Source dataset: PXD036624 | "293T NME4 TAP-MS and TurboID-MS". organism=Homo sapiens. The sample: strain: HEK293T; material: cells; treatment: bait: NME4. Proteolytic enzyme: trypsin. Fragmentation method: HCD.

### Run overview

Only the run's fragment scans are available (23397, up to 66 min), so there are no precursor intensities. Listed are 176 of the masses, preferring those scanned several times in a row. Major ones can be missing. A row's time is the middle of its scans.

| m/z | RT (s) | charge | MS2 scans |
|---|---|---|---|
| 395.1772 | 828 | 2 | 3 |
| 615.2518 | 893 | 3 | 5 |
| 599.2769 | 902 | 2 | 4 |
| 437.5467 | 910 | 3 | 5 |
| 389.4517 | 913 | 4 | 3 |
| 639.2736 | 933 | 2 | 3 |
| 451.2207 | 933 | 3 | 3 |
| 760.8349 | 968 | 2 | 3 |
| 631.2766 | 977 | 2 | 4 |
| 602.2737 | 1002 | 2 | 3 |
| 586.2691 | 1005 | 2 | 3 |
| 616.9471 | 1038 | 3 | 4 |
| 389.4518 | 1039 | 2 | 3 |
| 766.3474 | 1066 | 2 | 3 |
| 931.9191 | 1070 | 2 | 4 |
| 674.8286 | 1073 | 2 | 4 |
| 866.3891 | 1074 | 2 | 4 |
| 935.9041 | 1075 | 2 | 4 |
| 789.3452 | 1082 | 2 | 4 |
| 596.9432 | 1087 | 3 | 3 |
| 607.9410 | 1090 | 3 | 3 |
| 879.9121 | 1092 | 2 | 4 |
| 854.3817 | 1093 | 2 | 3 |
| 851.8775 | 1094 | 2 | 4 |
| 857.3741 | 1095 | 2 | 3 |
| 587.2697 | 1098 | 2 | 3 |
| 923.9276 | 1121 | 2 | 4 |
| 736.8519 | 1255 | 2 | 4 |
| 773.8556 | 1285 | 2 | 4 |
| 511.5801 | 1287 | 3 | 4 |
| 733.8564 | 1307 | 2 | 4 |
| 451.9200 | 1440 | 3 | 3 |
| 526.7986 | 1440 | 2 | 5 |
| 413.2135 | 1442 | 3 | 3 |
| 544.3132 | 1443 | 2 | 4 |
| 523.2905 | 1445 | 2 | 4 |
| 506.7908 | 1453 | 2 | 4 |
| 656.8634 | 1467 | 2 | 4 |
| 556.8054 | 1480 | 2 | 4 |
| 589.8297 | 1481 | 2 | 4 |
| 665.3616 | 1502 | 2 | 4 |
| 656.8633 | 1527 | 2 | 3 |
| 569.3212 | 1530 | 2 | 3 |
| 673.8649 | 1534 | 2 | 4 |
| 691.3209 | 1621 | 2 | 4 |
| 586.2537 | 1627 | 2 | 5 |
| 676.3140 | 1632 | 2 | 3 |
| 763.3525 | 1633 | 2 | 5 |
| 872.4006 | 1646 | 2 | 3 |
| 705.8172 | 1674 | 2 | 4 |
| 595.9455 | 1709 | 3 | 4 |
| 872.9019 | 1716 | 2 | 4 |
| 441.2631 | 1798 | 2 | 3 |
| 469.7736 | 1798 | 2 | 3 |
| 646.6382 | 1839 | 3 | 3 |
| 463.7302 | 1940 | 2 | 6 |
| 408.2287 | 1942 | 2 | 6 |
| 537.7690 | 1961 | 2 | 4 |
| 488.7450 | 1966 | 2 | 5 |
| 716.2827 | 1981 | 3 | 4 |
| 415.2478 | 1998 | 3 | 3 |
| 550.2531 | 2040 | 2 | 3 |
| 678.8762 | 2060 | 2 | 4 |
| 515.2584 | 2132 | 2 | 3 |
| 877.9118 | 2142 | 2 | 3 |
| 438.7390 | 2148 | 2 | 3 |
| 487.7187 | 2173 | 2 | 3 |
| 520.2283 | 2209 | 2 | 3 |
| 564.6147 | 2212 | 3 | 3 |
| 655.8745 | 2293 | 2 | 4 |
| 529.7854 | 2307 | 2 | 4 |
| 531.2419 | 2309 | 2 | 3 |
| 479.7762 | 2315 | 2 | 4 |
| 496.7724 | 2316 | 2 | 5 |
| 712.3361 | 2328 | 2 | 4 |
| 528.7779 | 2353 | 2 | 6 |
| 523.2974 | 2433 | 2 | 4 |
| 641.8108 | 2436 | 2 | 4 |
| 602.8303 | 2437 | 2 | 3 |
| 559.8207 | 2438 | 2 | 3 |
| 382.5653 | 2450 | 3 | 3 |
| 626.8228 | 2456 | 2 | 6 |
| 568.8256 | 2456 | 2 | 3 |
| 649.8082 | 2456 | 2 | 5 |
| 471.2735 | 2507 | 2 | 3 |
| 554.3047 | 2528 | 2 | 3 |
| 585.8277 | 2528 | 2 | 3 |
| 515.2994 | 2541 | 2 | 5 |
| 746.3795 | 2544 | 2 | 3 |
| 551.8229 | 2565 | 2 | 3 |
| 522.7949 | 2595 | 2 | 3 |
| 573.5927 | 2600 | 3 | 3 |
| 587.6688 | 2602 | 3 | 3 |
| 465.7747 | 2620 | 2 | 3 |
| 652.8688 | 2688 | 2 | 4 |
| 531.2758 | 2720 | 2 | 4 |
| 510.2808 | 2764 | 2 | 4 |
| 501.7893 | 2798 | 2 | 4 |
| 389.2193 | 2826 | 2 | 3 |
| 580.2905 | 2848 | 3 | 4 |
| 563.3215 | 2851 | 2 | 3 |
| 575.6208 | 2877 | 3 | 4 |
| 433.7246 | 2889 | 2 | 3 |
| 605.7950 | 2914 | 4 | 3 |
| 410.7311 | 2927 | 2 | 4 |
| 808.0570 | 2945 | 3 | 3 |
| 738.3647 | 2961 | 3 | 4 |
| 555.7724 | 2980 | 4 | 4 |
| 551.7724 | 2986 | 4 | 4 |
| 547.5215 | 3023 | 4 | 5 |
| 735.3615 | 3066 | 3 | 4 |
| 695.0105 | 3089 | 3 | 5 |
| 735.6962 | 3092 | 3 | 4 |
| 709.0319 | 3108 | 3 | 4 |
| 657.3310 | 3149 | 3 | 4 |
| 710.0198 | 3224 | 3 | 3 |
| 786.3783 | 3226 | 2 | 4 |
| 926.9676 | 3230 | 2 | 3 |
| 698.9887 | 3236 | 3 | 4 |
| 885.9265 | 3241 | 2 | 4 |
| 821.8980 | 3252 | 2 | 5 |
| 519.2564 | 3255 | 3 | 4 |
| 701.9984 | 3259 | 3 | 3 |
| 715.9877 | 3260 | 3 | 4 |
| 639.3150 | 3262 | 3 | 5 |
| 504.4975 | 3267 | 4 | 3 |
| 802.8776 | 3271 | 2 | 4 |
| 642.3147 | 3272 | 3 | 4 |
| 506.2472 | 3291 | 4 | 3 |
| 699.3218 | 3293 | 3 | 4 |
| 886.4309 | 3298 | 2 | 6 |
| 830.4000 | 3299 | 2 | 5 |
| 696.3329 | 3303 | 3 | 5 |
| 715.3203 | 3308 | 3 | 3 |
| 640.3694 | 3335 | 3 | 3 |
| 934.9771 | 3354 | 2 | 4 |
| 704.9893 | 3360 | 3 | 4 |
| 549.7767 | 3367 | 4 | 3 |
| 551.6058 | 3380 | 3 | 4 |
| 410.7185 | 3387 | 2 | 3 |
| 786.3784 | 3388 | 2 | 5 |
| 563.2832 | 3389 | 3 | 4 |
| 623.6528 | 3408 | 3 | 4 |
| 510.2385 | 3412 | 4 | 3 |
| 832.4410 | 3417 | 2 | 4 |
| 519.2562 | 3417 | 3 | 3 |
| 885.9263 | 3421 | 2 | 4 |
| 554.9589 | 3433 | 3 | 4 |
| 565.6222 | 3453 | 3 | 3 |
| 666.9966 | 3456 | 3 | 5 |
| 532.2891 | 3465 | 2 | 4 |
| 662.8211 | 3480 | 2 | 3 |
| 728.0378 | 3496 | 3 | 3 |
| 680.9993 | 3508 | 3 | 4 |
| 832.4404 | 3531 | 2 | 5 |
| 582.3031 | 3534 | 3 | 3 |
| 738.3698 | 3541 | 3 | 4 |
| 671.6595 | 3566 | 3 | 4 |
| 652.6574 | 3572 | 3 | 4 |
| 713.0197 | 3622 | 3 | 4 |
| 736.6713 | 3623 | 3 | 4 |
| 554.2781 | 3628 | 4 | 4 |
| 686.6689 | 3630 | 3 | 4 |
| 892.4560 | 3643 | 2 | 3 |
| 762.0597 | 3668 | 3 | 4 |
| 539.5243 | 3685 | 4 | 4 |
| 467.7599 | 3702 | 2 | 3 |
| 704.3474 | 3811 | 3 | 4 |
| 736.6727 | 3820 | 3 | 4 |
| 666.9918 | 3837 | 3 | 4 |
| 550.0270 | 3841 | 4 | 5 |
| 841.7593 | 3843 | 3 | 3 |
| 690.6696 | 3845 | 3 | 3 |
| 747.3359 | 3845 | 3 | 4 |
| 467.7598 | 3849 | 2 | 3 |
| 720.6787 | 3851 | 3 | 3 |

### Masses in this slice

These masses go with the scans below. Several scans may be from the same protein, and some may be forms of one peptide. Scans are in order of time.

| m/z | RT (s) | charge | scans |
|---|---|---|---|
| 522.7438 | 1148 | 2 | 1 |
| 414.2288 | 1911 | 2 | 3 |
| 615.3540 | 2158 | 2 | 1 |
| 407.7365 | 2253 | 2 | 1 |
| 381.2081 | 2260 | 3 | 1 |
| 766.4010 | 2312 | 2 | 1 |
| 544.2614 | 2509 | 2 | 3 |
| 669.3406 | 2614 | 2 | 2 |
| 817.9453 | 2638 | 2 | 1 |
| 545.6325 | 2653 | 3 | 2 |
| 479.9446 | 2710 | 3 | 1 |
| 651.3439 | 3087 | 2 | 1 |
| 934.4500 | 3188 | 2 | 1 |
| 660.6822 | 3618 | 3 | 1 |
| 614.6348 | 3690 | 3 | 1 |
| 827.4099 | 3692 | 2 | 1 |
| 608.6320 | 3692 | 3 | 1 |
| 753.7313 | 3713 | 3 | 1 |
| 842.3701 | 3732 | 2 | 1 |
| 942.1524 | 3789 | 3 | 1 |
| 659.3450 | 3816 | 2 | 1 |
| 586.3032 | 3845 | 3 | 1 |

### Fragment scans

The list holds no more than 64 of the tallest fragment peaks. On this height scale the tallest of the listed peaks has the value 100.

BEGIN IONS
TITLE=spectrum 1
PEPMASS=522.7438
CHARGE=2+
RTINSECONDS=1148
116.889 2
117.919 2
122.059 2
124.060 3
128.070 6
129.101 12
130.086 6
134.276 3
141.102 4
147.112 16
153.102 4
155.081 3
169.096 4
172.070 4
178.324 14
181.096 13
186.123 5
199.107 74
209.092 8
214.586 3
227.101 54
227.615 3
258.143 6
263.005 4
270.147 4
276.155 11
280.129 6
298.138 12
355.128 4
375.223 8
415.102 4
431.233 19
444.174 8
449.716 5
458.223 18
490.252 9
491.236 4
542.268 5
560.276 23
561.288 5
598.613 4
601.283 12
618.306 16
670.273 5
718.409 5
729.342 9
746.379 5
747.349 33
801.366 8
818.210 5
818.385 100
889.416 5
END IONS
Fragment annotation: 147.112: y1 | 276.155: y2 | 375.223: y3 | 490.252: y4 | 618.306: y5 | 747.349: y6 | 818.385: y7 | 889.416: y8 | 227.101: b2 | 298.138: b3 | 129.101: y1-H2O | 130.086: y1-NH3 | 258.143: y2-H2O | 601.283: y5-NH3 | 729.342: y6-H2O | 801.366: y7-NH3 | 209.092: b2-H2O | 280.129: b3-H2O | 128.070: a1 | 199.107: a2 | 270.147: a3 | 444.174: int. AEQD
Likeliest peptide: (+26.02)-EAAEQDVEK
Estimated confidence: 0.85
Protein: Large ribosomal subunit protein eL13 (RPL13, P26373)

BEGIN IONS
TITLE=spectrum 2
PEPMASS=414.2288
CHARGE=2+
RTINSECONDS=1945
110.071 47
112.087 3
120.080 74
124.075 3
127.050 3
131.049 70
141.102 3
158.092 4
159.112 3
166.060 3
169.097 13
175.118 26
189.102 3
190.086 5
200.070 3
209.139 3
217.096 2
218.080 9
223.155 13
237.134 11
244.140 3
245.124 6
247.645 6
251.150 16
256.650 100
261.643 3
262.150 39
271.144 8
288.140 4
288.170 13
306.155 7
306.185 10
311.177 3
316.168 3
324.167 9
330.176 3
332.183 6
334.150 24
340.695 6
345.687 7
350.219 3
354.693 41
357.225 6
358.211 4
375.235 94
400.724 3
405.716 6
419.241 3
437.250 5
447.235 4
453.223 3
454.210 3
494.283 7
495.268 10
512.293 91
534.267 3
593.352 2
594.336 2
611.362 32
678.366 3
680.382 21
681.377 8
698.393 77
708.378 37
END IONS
Fragment annotation: 175.118: y1 | 262.150: y2 | 375.235: y3 | 512.293: y4 | 256.650: y4++ | 611.362: y5 | 306.185: y5++ | 217.096: b2 | 316.168: b3 | 453.223: b4 | 158.092: y1-NH3 | 244.140: y2-H2O | 245.124: y2-NH3 | 357.225: y3-H2O | 358.211: y3-NH3 | 494.283: y4-H2O | 495.268: y4-NH3 | 247.645: y4-H2O++ | 593.352: y5-H2O | 594.336: y5-NH3 | 189.102: a2 | 288.170: a3 | 405.716: precursor-NH3++ | 209.139: int. VH-CO | 223.155: int. HL-CO | 237.134: int. VH | 251.150: int. HL | 350.219: int. VHL | 437.250: int. VHLS | 110.071: immonium H | 112.087: immonium R-NH3 | 120.080: immonium F
Likeliest peptide: S(-18.01)FVHLSR
Estimated confidence: 0.75

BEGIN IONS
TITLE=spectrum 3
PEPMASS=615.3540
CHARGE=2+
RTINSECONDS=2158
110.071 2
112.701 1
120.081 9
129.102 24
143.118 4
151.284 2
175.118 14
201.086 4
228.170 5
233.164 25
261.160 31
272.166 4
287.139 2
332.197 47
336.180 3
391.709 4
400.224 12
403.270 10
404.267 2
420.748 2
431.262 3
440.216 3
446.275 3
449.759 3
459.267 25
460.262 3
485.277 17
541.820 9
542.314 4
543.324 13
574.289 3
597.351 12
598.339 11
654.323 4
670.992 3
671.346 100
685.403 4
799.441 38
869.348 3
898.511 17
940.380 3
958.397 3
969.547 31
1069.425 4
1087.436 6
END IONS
Fragment annotation: 175.118: y1 | 459.267: y4 | 574.289: y5 | 671.346: y6 | 336.180: y6++ | 799.441: y7 | 400.224: y7++ | 898.511: y8 | 449.759: y8++ | 969.547: y9 | 485.277: y9++ | 541.820: y10++ | 261.160: b2 | 332.197: b3 | 431.262: b4 | 654.323: y6-NH3 | 391.709: y7-NH3++ | 233.164: a2 | 403.270: a4 | 228.170: int. VK | 120.081: immonium F
Likeliest peptide: FLAVKPDGVQR
Estimated confidence: 0.99
Protein: Nucleoside diphosphate kinase 3 (NME3, Q13232)

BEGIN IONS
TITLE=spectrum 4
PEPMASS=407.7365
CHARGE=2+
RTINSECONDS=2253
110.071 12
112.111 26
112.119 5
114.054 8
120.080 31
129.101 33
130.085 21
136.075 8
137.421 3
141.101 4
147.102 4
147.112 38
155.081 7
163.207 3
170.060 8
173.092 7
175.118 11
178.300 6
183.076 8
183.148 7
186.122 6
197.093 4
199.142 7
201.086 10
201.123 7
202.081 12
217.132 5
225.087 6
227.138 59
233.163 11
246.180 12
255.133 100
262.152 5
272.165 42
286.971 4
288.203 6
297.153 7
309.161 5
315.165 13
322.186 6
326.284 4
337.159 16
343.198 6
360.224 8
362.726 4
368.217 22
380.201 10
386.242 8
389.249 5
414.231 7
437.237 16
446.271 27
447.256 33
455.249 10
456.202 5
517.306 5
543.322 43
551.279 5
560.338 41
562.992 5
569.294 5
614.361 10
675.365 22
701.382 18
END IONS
Fragment annotation: 147.112: y1 | 246.180: y2 | 360.224: y3 | 447.256: y4 | 560.338: y5 | 675.365: y6 | 255.133: b2 | 368.217: b3 | 455.249: b4 | 569.294: b5 | 129.101: y1-H2O | 130.085: y1-NH3 | 343.198: y3-NH3 | 437.237: b4-H2O | 551.279: b5-H2O | 112.111: a1 | 227.138: a2 | 201.123: int. IS | 202.081: int. SN | 297.153: int. ISN-H2O | 315.165: int. ISN | 414.231: int. ISNV
Likeliest peptide: (+26.02)-IDISNVK
Estimated confidence: 0.45
Other possibilities: (+26.02)-LDISNVK (0.45)
I/L variants: identical fragment masses.
Protein: ATP-dependent RNA helicase DDX3X (DDX3X, O00571) (or a close relative)

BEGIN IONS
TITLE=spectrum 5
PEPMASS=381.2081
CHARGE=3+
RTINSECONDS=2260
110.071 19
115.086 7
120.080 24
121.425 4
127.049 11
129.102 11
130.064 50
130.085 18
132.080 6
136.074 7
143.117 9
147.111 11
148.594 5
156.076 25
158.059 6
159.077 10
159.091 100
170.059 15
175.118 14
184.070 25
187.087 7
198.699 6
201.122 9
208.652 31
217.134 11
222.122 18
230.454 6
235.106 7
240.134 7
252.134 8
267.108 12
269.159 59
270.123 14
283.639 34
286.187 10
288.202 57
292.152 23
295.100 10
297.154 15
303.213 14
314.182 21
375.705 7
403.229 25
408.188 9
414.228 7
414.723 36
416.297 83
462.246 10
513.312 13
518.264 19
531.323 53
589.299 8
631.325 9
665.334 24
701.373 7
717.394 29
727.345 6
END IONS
Fragment annotation: 147.111: y1 | 303.213: y2 | 416.297: y3 | 208.652: y3++ | 531.323: y4 | 717.394: y5 | 127.049: b2 | 184.070: b3 | 297.154: b4 | 129.102: y1-H2O | 130.085: y1-NH3 | 286.187: y2-NH3 | 513.312: y4-H2O | 414.228: y6-H2O++ | 414.723: y6-NH3++ | 408.188: b5-NH3 | 156.076: a3 | 269.159: a4 | 222.122: int. S(-18.01)GI-H2O | 240.134: int. S(-18.01)GI | 159.091: immonium W
Likeliest peptide: GS(-18.01)GIQWDLRK
Estimated confidence: 0.80
Protein: NADH dehydrogenase [ubiquinone] iron-sulfur protein 2, mitochondrial (NDUFS2, O75306), if the peptide is right

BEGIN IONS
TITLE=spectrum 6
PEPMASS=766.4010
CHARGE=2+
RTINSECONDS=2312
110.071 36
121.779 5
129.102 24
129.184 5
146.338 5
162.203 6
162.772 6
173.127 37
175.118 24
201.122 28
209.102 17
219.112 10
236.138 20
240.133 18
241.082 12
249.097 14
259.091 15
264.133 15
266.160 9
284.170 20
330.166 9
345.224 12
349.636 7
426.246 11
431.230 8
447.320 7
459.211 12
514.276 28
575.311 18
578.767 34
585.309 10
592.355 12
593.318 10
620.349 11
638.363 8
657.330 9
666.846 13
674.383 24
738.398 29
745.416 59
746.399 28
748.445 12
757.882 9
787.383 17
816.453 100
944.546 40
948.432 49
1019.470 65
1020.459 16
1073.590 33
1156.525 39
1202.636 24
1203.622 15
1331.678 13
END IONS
Fragment annotation: 175.118: y1 | 345.224: y3 | 575.311: y5 | 674.383: y6 | 745.416: y7 | 816.453: y8 | 944.546: y9 | 1073.590: y10 | 1202.636: y11 | 1331.678: y12 | 201.122: b2 | 330.166: b3 | 459.211: b4 | 787.383: b7 | 657.330: y12-H2O++ | 173.127: a2 | 757.882: precursor-NH3++ | 241.082: int. EE-H2O | 259.091: int. EE
Likeliest peptide: SLEEEKAAVTEAVR
Estimated confidence: 0.99
Protein: Serine--tRNA ligase, mitochondrial (SARS2, Q9NP81)

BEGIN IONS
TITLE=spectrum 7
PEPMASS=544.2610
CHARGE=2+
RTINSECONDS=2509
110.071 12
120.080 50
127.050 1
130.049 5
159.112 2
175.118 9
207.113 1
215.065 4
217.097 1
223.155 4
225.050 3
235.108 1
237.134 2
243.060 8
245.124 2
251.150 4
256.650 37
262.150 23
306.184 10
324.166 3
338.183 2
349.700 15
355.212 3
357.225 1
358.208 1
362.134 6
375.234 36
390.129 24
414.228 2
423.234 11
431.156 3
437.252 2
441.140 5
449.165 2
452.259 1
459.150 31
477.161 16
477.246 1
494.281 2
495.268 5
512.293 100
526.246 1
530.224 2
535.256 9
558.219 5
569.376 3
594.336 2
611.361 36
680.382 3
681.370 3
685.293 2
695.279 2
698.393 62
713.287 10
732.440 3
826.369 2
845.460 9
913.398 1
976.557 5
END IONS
Fragment annotation: 175.118: y1 | 262.150: y2 | 375.234: y3 | 512.293: y4 | 256.650: y4++ | 611.361: y5 | 306.184: y5++ | 477.161: b4 | 713.287: b6 | 826.369: b7 | 913.398: b8 | 245.124: y2-NH3 | 357.225: y3-H2O | 358.208: y3-NH3 | 494.281: y4-H2O | 495.268: y4-NH3 | 594.336: y5-NH3 | 459.150: b4-H2O | 558.219: b5-H2O | 695.279: b6-H2O | 685.293: a6 | 535.256: precursor-H2O++ | 223.155: int. HL-CO | 237.134: int. VH | 251.150: int. HL | 338.183: int. HLS | 437.252: int. VHLS | 110.071: immonium H
Likeliest peptide: ESMEVHLSR
Estimated confidence: 0.75

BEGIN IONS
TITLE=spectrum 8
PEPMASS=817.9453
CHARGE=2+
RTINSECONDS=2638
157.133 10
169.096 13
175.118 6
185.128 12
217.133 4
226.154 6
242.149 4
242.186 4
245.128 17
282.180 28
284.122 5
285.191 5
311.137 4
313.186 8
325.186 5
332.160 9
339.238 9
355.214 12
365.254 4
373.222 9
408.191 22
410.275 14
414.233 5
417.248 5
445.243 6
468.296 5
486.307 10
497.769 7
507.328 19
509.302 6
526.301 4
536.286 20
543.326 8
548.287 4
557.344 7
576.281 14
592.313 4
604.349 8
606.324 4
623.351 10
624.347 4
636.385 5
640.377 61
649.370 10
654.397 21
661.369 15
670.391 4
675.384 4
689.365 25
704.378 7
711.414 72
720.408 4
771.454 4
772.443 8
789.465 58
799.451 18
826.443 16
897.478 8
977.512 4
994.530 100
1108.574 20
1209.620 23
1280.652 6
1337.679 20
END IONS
Fragment annotation: 175.118: y1 | 543.326: y5 | 640.377: y6 | 711.414: y7 | 826.443: y8 | 897.478: y9 | 994.530: y10 | 497.769: y10++ | 1108.574: y11 | 1209.620: y12 | 1280.652: y13 | 1337.679: y14 | 185.128: b2 | 526.301: y5-NH3 | 509.302: b6-H2O | 623.351: b7-H2O | 720.408: b8-H2O | 977.512: b11-H2O | 157.133: a2 | 169.096: int. PA | 242.149: int. IGA | 284.122: int. PAD
Likeliest peptide: ALIGATNPADAPPGTIR
Estimated confidence: 0.99
Protein: Nucleoside diphosphate kinase 3 (NME3, Q13232)

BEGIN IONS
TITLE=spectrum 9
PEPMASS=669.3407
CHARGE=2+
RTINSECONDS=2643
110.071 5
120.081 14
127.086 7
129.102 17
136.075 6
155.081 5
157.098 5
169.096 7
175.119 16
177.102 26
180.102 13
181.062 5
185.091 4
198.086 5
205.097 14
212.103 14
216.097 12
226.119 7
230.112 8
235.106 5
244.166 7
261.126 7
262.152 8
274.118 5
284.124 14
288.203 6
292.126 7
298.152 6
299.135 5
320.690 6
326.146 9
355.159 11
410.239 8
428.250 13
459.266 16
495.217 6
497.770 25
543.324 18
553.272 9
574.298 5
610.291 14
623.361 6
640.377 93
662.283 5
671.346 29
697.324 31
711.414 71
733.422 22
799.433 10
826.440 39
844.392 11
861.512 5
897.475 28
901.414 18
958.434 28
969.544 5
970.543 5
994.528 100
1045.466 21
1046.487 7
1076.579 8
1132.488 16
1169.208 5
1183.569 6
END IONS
Relative to scan 8, this peptide measures about 297.21 Da lighter. Shared peaks include scan 8's y1, y5, y6, y7, y8, y9, y10 and y10++.
Fragment annotation: 175.119: y1 | 288.203: y2 | 543.324: y5 | 640.377: y6 | 711.414: y7 | 826.440: y8 | 897.475: y9 | 994.528: y10 | 497.770: y10++ | 230.112: b3 | 212.103: b3-H2O | 326.146: b4-H2O | 495.217: b6-NH3 | 127.086: int. PG-CO | 155.081: int. PG | 169.096: int. PA | 198.086: int. TN-H2O | 216.097: int. TN | 284.124: int. PAD | 355.159: int. PADA
Likeliest peptide: GATNPADAPPGTIR
Estimated confidence: 0.99
Protein: Nucleoside diphosphate kinase 3 (NME3, Q13232)

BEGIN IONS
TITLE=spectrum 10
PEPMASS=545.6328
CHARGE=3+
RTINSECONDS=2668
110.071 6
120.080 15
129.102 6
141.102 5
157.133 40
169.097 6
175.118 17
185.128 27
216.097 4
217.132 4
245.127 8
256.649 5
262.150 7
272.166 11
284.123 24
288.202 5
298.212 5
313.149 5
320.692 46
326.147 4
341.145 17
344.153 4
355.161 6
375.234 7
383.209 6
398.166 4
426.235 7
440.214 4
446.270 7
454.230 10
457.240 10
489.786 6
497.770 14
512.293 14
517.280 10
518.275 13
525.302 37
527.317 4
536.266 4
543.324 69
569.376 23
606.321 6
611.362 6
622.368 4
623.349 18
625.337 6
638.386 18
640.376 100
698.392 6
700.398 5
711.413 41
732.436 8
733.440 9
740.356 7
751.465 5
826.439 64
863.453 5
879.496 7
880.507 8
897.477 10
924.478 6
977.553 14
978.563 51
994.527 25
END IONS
Same neutral mass as scan 8, in a different charge state and at about the same time. The peaks in common include scan 8's y1, y5, y6, y7, y8, y9, y10 and y10++.
Fragment annotation: 175.118: y1 | 288.202: y2 | 446.270: y4 | 543.324: y5 | 272.166: y5++ | 640.376: y6 | 320.692: y6++ | 711.413: y7 | 826.439: y8 | 897.477: y9 | 994.527: y10 | 497.770: y10++ | 185.128: b2 | 298.212: b3 | 527.317: b6 | 924.478: b10 | 622.368: y6-H2O | 623.349: b7-H2O | 157.133: a2 | 141.102: int. PA-CO | 169.097: int. PA | 216.097: int. TN | 284.123: int. PAD | 313.149: int. TNP | 344.153: int. GATN | 355.161: int. PADA | 398.166: int. NPAD
Likeliest peptide: ALIGATNPADAPPGTIR
Estimated confidence: 0.99
Protein: Nucleoside diphosphate kinase 3 (NME3, Q13232)

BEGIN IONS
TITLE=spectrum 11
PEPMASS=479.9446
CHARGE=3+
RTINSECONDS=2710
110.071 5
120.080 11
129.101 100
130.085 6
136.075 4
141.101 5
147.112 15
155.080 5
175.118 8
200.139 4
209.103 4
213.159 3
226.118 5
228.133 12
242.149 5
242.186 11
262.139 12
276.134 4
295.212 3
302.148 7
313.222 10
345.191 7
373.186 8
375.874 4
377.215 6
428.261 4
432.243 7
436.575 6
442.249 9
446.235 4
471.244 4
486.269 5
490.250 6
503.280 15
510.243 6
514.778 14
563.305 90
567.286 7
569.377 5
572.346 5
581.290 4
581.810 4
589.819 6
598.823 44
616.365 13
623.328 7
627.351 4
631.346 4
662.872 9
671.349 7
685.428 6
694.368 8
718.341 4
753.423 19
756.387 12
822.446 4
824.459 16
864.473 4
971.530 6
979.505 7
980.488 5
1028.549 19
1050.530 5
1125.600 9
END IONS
Fragment annotation: 147.112: y1 | 262.139: y2 | 432.243: y4 | 503.280: y5 | 616.365: y6 | 753.423: y7 | 377.215: y7++ | 824.459: y8 | 971.530: y9 | 486.269: y9++ | 1028.549: y10 | 514.778: y10++ | 1125.600: y11 | 563.305: y11++ | 375.874: y11+++ | 598.823: y12++ | 662.872: y13++ | 442.249: y13+++ | 242.186: b2 | 313.222: b3 | 129.101: y1-H2O | 130.085: y1-NH3 | 589.819: y12-H2O++ | 295.212: b3-H2O | 155.080: int. PG | 200.139: int. KA | 209.103: int. AH | 226.118: int. APG | 242.149: int. LAG | 276.134: int. GFA | 302.148: int. PGF | 373.186: int. APGF | 510.243: int. PGFAH | 623.328: int. PGFAHL | 110.071: immonium H | 120.080: immonium F
Likeliest peptide: IKAPGFAHLAGLDK
Estimated confidence: 0.99
Protein: NADH dehydrogenase [ubiquinone] iron-sulfur protein 2, mitochondrial (NDUFS2, O75306)

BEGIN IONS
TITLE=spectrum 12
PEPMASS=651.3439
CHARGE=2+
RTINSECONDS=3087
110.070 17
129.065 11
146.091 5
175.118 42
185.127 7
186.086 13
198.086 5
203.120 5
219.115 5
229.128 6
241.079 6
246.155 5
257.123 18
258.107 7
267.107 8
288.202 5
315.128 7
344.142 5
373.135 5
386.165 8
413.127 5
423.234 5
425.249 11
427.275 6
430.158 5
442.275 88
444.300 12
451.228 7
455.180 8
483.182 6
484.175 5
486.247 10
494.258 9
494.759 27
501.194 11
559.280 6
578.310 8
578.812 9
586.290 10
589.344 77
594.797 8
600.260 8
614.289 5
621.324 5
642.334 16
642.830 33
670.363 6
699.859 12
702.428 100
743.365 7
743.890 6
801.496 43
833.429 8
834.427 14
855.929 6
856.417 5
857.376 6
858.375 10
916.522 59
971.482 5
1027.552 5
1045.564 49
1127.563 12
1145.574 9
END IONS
Fragment annotation: 175.118: y1 | 246.155: y2 | 442.275: y4 | 589.344: y5 | 702.428: y6 | 801.496: y7 | 916.522: y8 | 1045.564: y9 | 129.065: b2 | 257.123: b3 | 386.165: b4 | 501.194: b5 | 600.260: b6 | 1127.563: b11 | 425.249: y4-NH3 | 1027.552: y9-H2O | 578.310: y10-H2O++ | 483.182: b5-H2O | 229.128: a3 | 642.334: precursor-H2O++ | 642.830: precursor-NH3++ | 186.086: int. GQ | 258.107: int. QE | 315.128: int. GQE | 344.142: int. EDV | 373.135: int. QED | 430.158: int. GQED | 578.812: y10-H2O++ iso1
Likeliest peptide: AGQEDVLFPVAR
Estimated confidence: 0.99
Protein: Alanine--tRNA ligase, mitochondrial (AARS2, Q5JTZ9)

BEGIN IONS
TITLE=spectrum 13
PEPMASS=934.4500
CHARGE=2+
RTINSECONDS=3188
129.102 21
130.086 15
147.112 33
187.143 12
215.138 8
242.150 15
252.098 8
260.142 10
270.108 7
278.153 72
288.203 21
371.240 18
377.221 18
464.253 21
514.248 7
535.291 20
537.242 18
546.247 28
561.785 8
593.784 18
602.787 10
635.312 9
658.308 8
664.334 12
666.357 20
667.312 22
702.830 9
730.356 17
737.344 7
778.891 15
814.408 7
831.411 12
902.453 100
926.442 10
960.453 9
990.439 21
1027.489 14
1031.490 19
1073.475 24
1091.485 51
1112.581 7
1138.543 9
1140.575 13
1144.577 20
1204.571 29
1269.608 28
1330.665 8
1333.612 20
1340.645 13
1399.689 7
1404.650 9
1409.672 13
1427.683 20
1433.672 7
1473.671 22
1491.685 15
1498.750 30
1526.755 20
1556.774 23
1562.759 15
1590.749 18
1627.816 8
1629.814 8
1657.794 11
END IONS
Fragment annotation: 147.112: y1 | 278.153: y2 | 377.221: y3 | 464.253: y4 | 535.291: y5 | 664.334: y6 | 1138.543: y10 | 215.138: b2 | 371.240: b3 | 730.356: b6 | 990.439: b8 | 1091.485: b9 | 546.247: b9++ | 1204.571: b10 | 602.787: b10++ | 1333.612: b11 | 667.312: b11++ | 1404.650: b12 | 702.830: b12++ | 1491.685: b13 | 1590.749: b14 | 129.102: y1-H2O | 130.086: y1-NH3 | 260.142: y2-H2O | 1433.672: y13-CH4SO | 666.357: b6-CH4SO | 926.442: b8-CH4SO | 1027.489: b9-CH4SO | 1073.475: b9-H2O | 537.242: b9-H2O++ | 1140.575: b10-CH4SO | 593.784: b10-H2O++ | 1269.608: b11-CH4SO | 658.308: b11-H2O++ | 1340.645: b12-CH4SO | 1427.683: b13-CH4SO | 1473.671: b13-H2O | 737.344: b13-H2O++ | 1526.755: b14-CH4SO | 1657.794: b15-CH4SO | 187.143: a2 | 1562.759: a14 | 902.453: precursor-CH4SO++
Likeliest peptide: TIRPM(+15.99)DMETIEASVMK
Estimated confidence: 0.99
Protein: Pyruvate dehydrogenase E1 component subunit beta, mitochondrial (PDHB, P11177)

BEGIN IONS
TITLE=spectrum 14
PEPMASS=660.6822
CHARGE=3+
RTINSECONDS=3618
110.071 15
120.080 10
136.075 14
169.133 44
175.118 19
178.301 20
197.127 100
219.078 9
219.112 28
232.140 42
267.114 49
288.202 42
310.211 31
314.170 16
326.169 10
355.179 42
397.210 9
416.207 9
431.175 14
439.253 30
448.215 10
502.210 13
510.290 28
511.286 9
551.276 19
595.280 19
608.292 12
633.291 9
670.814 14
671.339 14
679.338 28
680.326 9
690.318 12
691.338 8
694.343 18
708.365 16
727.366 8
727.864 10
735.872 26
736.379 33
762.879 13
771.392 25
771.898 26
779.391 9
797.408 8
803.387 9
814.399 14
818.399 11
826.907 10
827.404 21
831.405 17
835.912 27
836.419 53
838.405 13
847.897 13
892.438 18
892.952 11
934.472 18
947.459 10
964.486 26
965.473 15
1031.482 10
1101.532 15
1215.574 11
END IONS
Fragment annotation: 175.118: y1 | 232.140: y2 | 448.215: y4 | 595.280: y5 | 708.365: y6 | 836.419: y7 | 964.486: y8 | 1101.532: y9 | 551.276: y9++ | 1215.574: y10 | 608.292: y10++ | 679.338: y12++ | 735.872: y13++ | 771.392: y14++ | 835.912: y15++ | 197.127: b2 | 310.211: b3 | 439.253: b4 | 510.290: b5 | 691.338: y6-NH3 | 947.459: y8-NH3 | 670.814: y12-NH3++ | 727.366: y13-NH3++ | 762.879: y14-NH3++ | 826.907: y15-H2O++ | 827.404: y15-NH3++ | 169.133: a2 | 314.170: int. LEA | 110.071: immonium H | 120.080: immonium F | 727.864: y13-NH3++ iso1 | 736.379: y13++ iso1 | 771.898: y14++ iso1
Likeliest peptide: (+26.02)-LGLEALAANHQQLFTDGR
Estimated confidence: 0.90
Protein: Tyrosine--tRNA ligase, mitochondrial (YARS2, Q9Y2Z4)

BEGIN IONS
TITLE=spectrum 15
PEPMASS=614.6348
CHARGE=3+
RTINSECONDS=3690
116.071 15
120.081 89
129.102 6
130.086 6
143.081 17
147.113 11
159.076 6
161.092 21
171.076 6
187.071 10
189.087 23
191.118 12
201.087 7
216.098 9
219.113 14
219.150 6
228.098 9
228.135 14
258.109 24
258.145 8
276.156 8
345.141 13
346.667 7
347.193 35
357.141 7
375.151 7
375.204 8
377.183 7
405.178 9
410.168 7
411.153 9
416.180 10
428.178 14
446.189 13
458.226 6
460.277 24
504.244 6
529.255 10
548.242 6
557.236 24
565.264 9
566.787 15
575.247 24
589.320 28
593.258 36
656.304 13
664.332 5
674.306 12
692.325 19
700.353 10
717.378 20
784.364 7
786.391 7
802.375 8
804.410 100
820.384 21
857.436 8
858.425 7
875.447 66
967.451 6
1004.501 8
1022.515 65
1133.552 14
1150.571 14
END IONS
Fragment annotation: 147.113: y1 | 276.156: y2 | 347.193: y3 | 460.277: y4 | 589.320: y5 | 717.378: y6 | 804.410: y7 | 875.447: y8 | 1022.515: y9 | 1150.571: y10 | 189.087: b2 | 375.151: b4 | 446.189: b5 | 593.258: b6 | 692.325: b7 | 820.384: b8 | 967.451: b9 | 129.102: y1-H2O | 130.086: y1-NH3 | 258.145: y2-H2O | 700.353: y6-NH3 | 857.436: y8-H2O | 858.425: y8-NH3 | 1004.501: y9-H2O | 1133.552: y10-NH3 | 566.787: y10-H2O++ | 171.076: b2-H2O | 228.098: b3-H2O | 357.141: b4-H2O | 428.178: b5-H2O | 575.247: b6-H2O | 802.375: b8-H2O | 161.092: a2 | 565.264: a6 | 664.332: a7 | 159.076: int. TG | 187.071: int. GE | 191.118: int. AF-CO | 201.087: int. EA | 216.098: int. SQ | 219.113: int. AF | 228.135: int. VQ | 258.109: int. QE | 345.141: int. SQE | 375.204: int. FVQ | 405.178: int. GEAF | 416.180: int. ASQE | 458.226: int. SQEI | 120.081: immonium F
Likeliest peptide: STGEAFVQFASQEIAEK
Estimated confidence: 0.99
Protein: Heterogeneous nuclear ribonucleoprotein H (HNRNPH1, P31943) (or a close relative)

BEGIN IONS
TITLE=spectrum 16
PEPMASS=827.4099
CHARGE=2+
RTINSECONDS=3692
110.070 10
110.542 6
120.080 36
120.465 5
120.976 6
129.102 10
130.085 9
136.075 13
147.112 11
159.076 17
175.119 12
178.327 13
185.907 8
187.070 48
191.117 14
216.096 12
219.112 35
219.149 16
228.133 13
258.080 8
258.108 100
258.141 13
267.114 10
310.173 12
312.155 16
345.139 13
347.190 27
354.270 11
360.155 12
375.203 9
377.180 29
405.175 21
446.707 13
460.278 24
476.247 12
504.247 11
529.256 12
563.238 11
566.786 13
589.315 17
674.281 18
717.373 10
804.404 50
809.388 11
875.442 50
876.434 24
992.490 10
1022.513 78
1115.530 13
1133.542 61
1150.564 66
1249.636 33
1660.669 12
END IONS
Fragment annotation: 147.112: y1 | 347.190: y3 | 460.278: y4 | 589.315: y5 | 717.373: y6 | 804.404: y7 | 875.442: y8 | 1022.513: y9 | 1150.564: y10 | 1249.636: y11 | 187.070: b2 | 258.108: b3 | 405.175: b4 | 504.247: b5 | 129.102: y1-H2O | 130.085: y1-NH3 | 258.141: y2-H2O | 1133.542: y10-NH3 | 566.786: y10-H2O++ | 159.076: a2 | 377.180: a4 | 476.247: a5 | 191.117: int. AF-CO | 216.096: int. SQ | 219.112: int. AF | 228.133: int. VQ | 345.139: int. SQE | 375.203: int. FVQ | 120.080: immonium F
Likeliest peptide: GEAFVQFASQEIAEK
Estimated confidence: 0.50
Other possibilities: GEAFVQFASQELAEK (0.50)
I/L variants: identical fragment masses.
Protein: Heterogeneous nuclear ribonucleoprotein H (HNRNPH1, P31943) (or a close relative)

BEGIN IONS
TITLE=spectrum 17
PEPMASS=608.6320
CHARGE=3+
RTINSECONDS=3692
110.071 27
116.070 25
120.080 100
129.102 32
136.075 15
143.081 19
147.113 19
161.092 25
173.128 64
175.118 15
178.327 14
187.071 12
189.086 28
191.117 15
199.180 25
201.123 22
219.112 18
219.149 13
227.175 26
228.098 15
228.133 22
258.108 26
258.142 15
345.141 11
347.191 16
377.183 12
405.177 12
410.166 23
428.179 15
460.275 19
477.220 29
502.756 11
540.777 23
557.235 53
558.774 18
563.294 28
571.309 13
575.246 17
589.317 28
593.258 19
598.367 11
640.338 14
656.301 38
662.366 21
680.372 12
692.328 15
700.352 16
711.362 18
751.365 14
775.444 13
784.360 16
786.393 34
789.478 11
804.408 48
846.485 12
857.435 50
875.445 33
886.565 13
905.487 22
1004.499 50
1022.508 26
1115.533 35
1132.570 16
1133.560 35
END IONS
Fragment annotation: -
Likeliest peptide: unassigned

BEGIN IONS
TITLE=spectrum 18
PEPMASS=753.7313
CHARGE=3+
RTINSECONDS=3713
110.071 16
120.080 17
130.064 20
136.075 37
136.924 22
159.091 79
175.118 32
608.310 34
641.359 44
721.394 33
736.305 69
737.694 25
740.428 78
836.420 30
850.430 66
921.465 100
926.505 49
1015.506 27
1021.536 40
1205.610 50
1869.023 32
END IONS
Fragment annotation: 608.310: y5 | 721.394: y6 | 850.430: y7 | 921.465: y8 | 1205.610: y11 | 641.359: b7 | 740.428: b8 | 926.505: b9 | 159.091: immonium W
Likeliest peptide: DKGLGGLVWQGQVAELTTQMK
Estimated confidence: 0.90
Protein: Putative ribosome-binding factor A, mitochondrial (RBFA, Q8N0V3)

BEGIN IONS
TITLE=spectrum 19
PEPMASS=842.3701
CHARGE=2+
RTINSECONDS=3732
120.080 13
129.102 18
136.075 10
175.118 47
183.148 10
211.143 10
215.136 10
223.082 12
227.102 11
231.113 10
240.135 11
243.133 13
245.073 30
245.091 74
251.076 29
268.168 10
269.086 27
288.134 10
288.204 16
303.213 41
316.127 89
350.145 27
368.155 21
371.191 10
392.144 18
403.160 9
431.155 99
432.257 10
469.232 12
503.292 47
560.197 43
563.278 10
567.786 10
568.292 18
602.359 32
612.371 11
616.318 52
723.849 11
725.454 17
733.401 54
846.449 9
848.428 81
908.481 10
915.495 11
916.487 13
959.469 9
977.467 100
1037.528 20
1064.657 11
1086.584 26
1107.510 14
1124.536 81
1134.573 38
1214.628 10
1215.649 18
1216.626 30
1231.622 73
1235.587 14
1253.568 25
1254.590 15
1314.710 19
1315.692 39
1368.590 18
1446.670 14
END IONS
Fragment annotation: 175.118: y1 | 303.213: y2 | 432.257: y3 | 503.292: y4 | 602.359: y5 | 733.401: y6 | 848.428: y7 | 977.467: y8 | 1124.536: y9 | 1253.568: y10 | 1368.590: y11 | 245.091: b2 | 316.127: b3 | 431.155: b4 | 560.197: b5 | 1107.510: y9-NH3 | 288.134: a3 | 403.160: a4 | 231.113: int. MV | 392.144: int. DEF | 120.080: immonium F
Likeliest peptide: FN(-17.03)ADEFEDMVAEKR
Estimated confidence: 0.75
Protein: Large ribosomal subunit protein uL16 (RPL10, P27635), if the peptide is right

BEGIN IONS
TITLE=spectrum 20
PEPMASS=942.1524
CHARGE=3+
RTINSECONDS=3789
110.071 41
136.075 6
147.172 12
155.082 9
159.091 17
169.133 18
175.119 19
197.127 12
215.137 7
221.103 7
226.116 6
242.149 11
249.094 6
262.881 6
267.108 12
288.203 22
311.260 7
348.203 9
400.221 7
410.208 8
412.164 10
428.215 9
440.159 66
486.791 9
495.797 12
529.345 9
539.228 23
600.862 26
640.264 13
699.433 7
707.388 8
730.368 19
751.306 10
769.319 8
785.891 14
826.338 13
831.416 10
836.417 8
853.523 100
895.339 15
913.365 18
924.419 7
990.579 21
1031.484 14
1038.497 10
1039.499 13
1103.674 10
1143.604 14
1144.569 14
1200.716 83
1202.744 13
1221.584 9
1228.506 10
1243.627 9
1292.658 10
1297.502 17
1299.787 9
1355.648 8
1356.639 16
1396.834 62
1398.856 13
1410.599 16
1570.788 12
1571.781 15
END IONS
Fragment annotation: 175.119: y1 | 288.203: y2 | 529.345: y5 | 853.523: y8 | 990.579: y9 | 495.797: y9++ | 1103.674: y10 | 1200.716: y11 | 600.862: y11++ | 1299.787: y12 | 1396.834: y13 | 1143.604: y21++ | 440.159: b3 | 539.228: b4 | 769.319: b6 | 826.338: b7 | 913.365: b8 | 1228.506: b10 | 751.306: b6-H2O | 1297.502: b11-H2O | 1410.599: b12-H2O | 412.164: a3 | 169.133: int. PV-CO | 197.127: int. PV | 242.149: int. LGA | 267.108: int. EH | 348.203: int. PLH | 110.071: immonium H | 159.091: immonium W
Likeliest peptide: (+42.01)-MEHVTEGSWESLPVPLHPQVLGALR
Estimated confidence: 0.99
Protein: ATP-dependent RNA helicase DDX55 (DDX55, Q8NHQ9)

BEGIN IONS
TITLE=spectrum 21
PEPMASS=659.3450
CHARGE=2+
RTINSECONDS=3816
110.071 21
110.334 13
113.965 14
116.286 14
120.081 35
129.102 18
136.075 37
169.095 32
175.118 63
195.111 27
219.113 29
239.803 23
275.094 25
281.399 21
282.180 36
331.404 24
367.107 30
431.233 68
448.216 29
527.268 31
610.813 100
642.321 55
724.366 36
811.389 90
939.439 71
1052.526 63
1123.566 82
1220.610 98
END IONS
Fragment annotation: 175.118: y1 | 448.216: y4 | 724.366: y6 | 811.389: y7 | 939.439: y8 | 1052.526: y9 | 1123.566: y10 | 1220.610: y11 | 610.813: y11++ | 195.111: b2 | 169.095: int. PA | 282.180: int. PAL | 136.075: immonium Y
Likeliest peptide: PPALQSYLGTDR
Estimated confidence: 0.99
Protein: Serine--tRNA ligase, mitochondrial (SARS2, Q9NP81)

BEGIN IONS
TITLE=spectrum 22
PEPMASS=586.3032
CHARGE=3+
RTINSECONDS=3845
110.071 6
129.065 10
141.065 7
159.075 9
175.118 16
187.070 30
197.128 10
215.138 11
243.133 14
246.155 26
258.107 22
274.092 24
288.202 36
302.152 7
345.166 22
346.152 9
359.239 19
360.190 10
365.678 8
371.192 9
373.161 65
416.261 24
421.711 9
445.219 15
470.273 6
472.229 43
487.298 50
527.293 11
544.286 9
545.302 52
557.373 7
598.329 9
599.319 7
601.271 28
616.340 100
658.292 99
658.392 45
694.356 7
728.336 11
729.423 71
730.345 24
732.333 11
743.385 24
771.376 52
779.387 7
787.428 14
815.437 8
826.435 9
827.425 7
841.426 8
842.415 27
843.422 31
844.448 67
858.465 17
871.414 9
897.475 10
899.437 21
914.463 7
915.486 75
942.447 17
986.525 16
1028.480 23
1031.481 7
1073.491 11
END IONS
Fragment annotation: 175.118: y1 | 545.302: y4 | 658.392: y5 | 729.423: y6 | 858.465: y7 | 986.525: y8 | 771.376: b6 | 899.437: b7 | 1028.480: b8 | 527.293: y4-H2O | 743.385: a6 | 371.192: int. QIE
Likeliest peptide: EE(-18.01)M(+15.99)KRVQEALQIER
Estimated confidence: 0.20
Other possibilities: E(-18.01)EM(+15.99)KRVQEALQIER (0.20)
The doubt is over which residue is modified.
Protein: Centromere-associated protein E (CENPE, Q02224), if the peptide is right

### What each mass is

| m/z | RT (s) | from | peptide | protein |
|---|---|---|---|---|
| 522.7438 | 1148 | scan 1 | (+26.02)-EAAEQDVEK | RPL13 |
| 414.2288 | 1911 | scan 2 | S(-18.01)FVHLSR (uncertain) | - |
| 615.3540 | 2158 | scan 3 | FLAVKPDGVQR | NME3 |
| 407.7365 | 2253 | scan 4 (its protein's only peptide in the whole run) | (+26.02)-IDISNVK (I or L uncertain) | DDX3X (or a close relative) (rests on one peptide) |
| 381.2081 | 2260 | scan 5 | GS(-18.01)GIQWDLRK (uncertain) | NDUFS2, if the peptide is right |
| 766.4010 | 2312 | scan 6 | SLEEEKAAVTEAVR | SARS2 |
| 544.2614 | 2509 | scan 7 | ESMEVHLSR (uncertain) | - |
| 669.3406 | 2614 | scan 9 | GATNPADAPPGTIR | NME3 |
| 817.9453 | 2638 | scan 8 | ALIGATNPADAPPGTIR | NME3 |
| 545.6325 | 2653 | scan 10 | ALIGATNPADAPPGTIR | NME3 |
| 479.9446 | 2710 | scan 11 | IKAPGFAHLAGLDK | NDUFS2 |
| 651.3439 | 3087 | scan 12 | AGQEDVLFPVAR | AARS2 |
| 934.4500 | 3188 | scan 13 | TIRPM(+15.99)DMETIEASVMK | PDHB |
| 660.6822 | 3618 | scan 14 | (+26.02)-LGLEALAANHQQLFTDGR | YARS2 |
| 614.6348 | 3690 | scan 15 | STGEAFVQFASQEIAEK | HNRNPH1 (or a close relative) |
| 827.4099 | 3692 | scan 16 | GEAFVQFASQEIAEK (I or L uncertain) | HNRNPH1 (or a close relative) |
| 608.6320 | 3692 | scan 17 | no label | - |
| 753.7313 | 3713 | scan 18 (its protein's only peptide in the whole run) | DKGLGGLVWQGQVAELTTQMK | RBFA (rests on one peptide) |
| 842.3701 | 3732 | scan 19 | FN(-17.03)ADEFEDMVAEKR (uncertain) | RPL10, if the peptide is right |
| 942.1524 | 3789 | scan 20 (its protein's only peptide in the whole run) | (+42.01)-MEHVTEGSWESLPVPLHPQVLGALR | DDX55 (rests on one peptide) |
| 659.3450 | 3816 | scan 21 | PPALQSYLGTDR | SARS2 |
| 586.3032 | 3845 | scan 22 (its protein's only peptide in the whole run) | EE(-18.01)M(+15.99)KRVQEALQIER (only a guess) | CENPE, if the peptide is right (rests on one peptide) |

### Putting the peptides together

- Scans 3, 8, 9 and 10: 3 peptides of Nucleoside diphosphate kinase 3 (NME3, Q13232). These scans cover residues 25-35 and 106-122 of its 169 residues.
- Scans 6 and 21: 2 peptides of Serine--tRNA ligase, mitochondrial (SARS2, Q9NP81). These scans cover residues 105-118 and 478-489 of its 518 residues.
- Scans 15 and 16: 2 peptides of Heterogeneous nuclear ribonucleoprotein H (HNRNPH1, P31943). These scans cover residues 151-167 of its 449 residues. Each could also come from a close relative.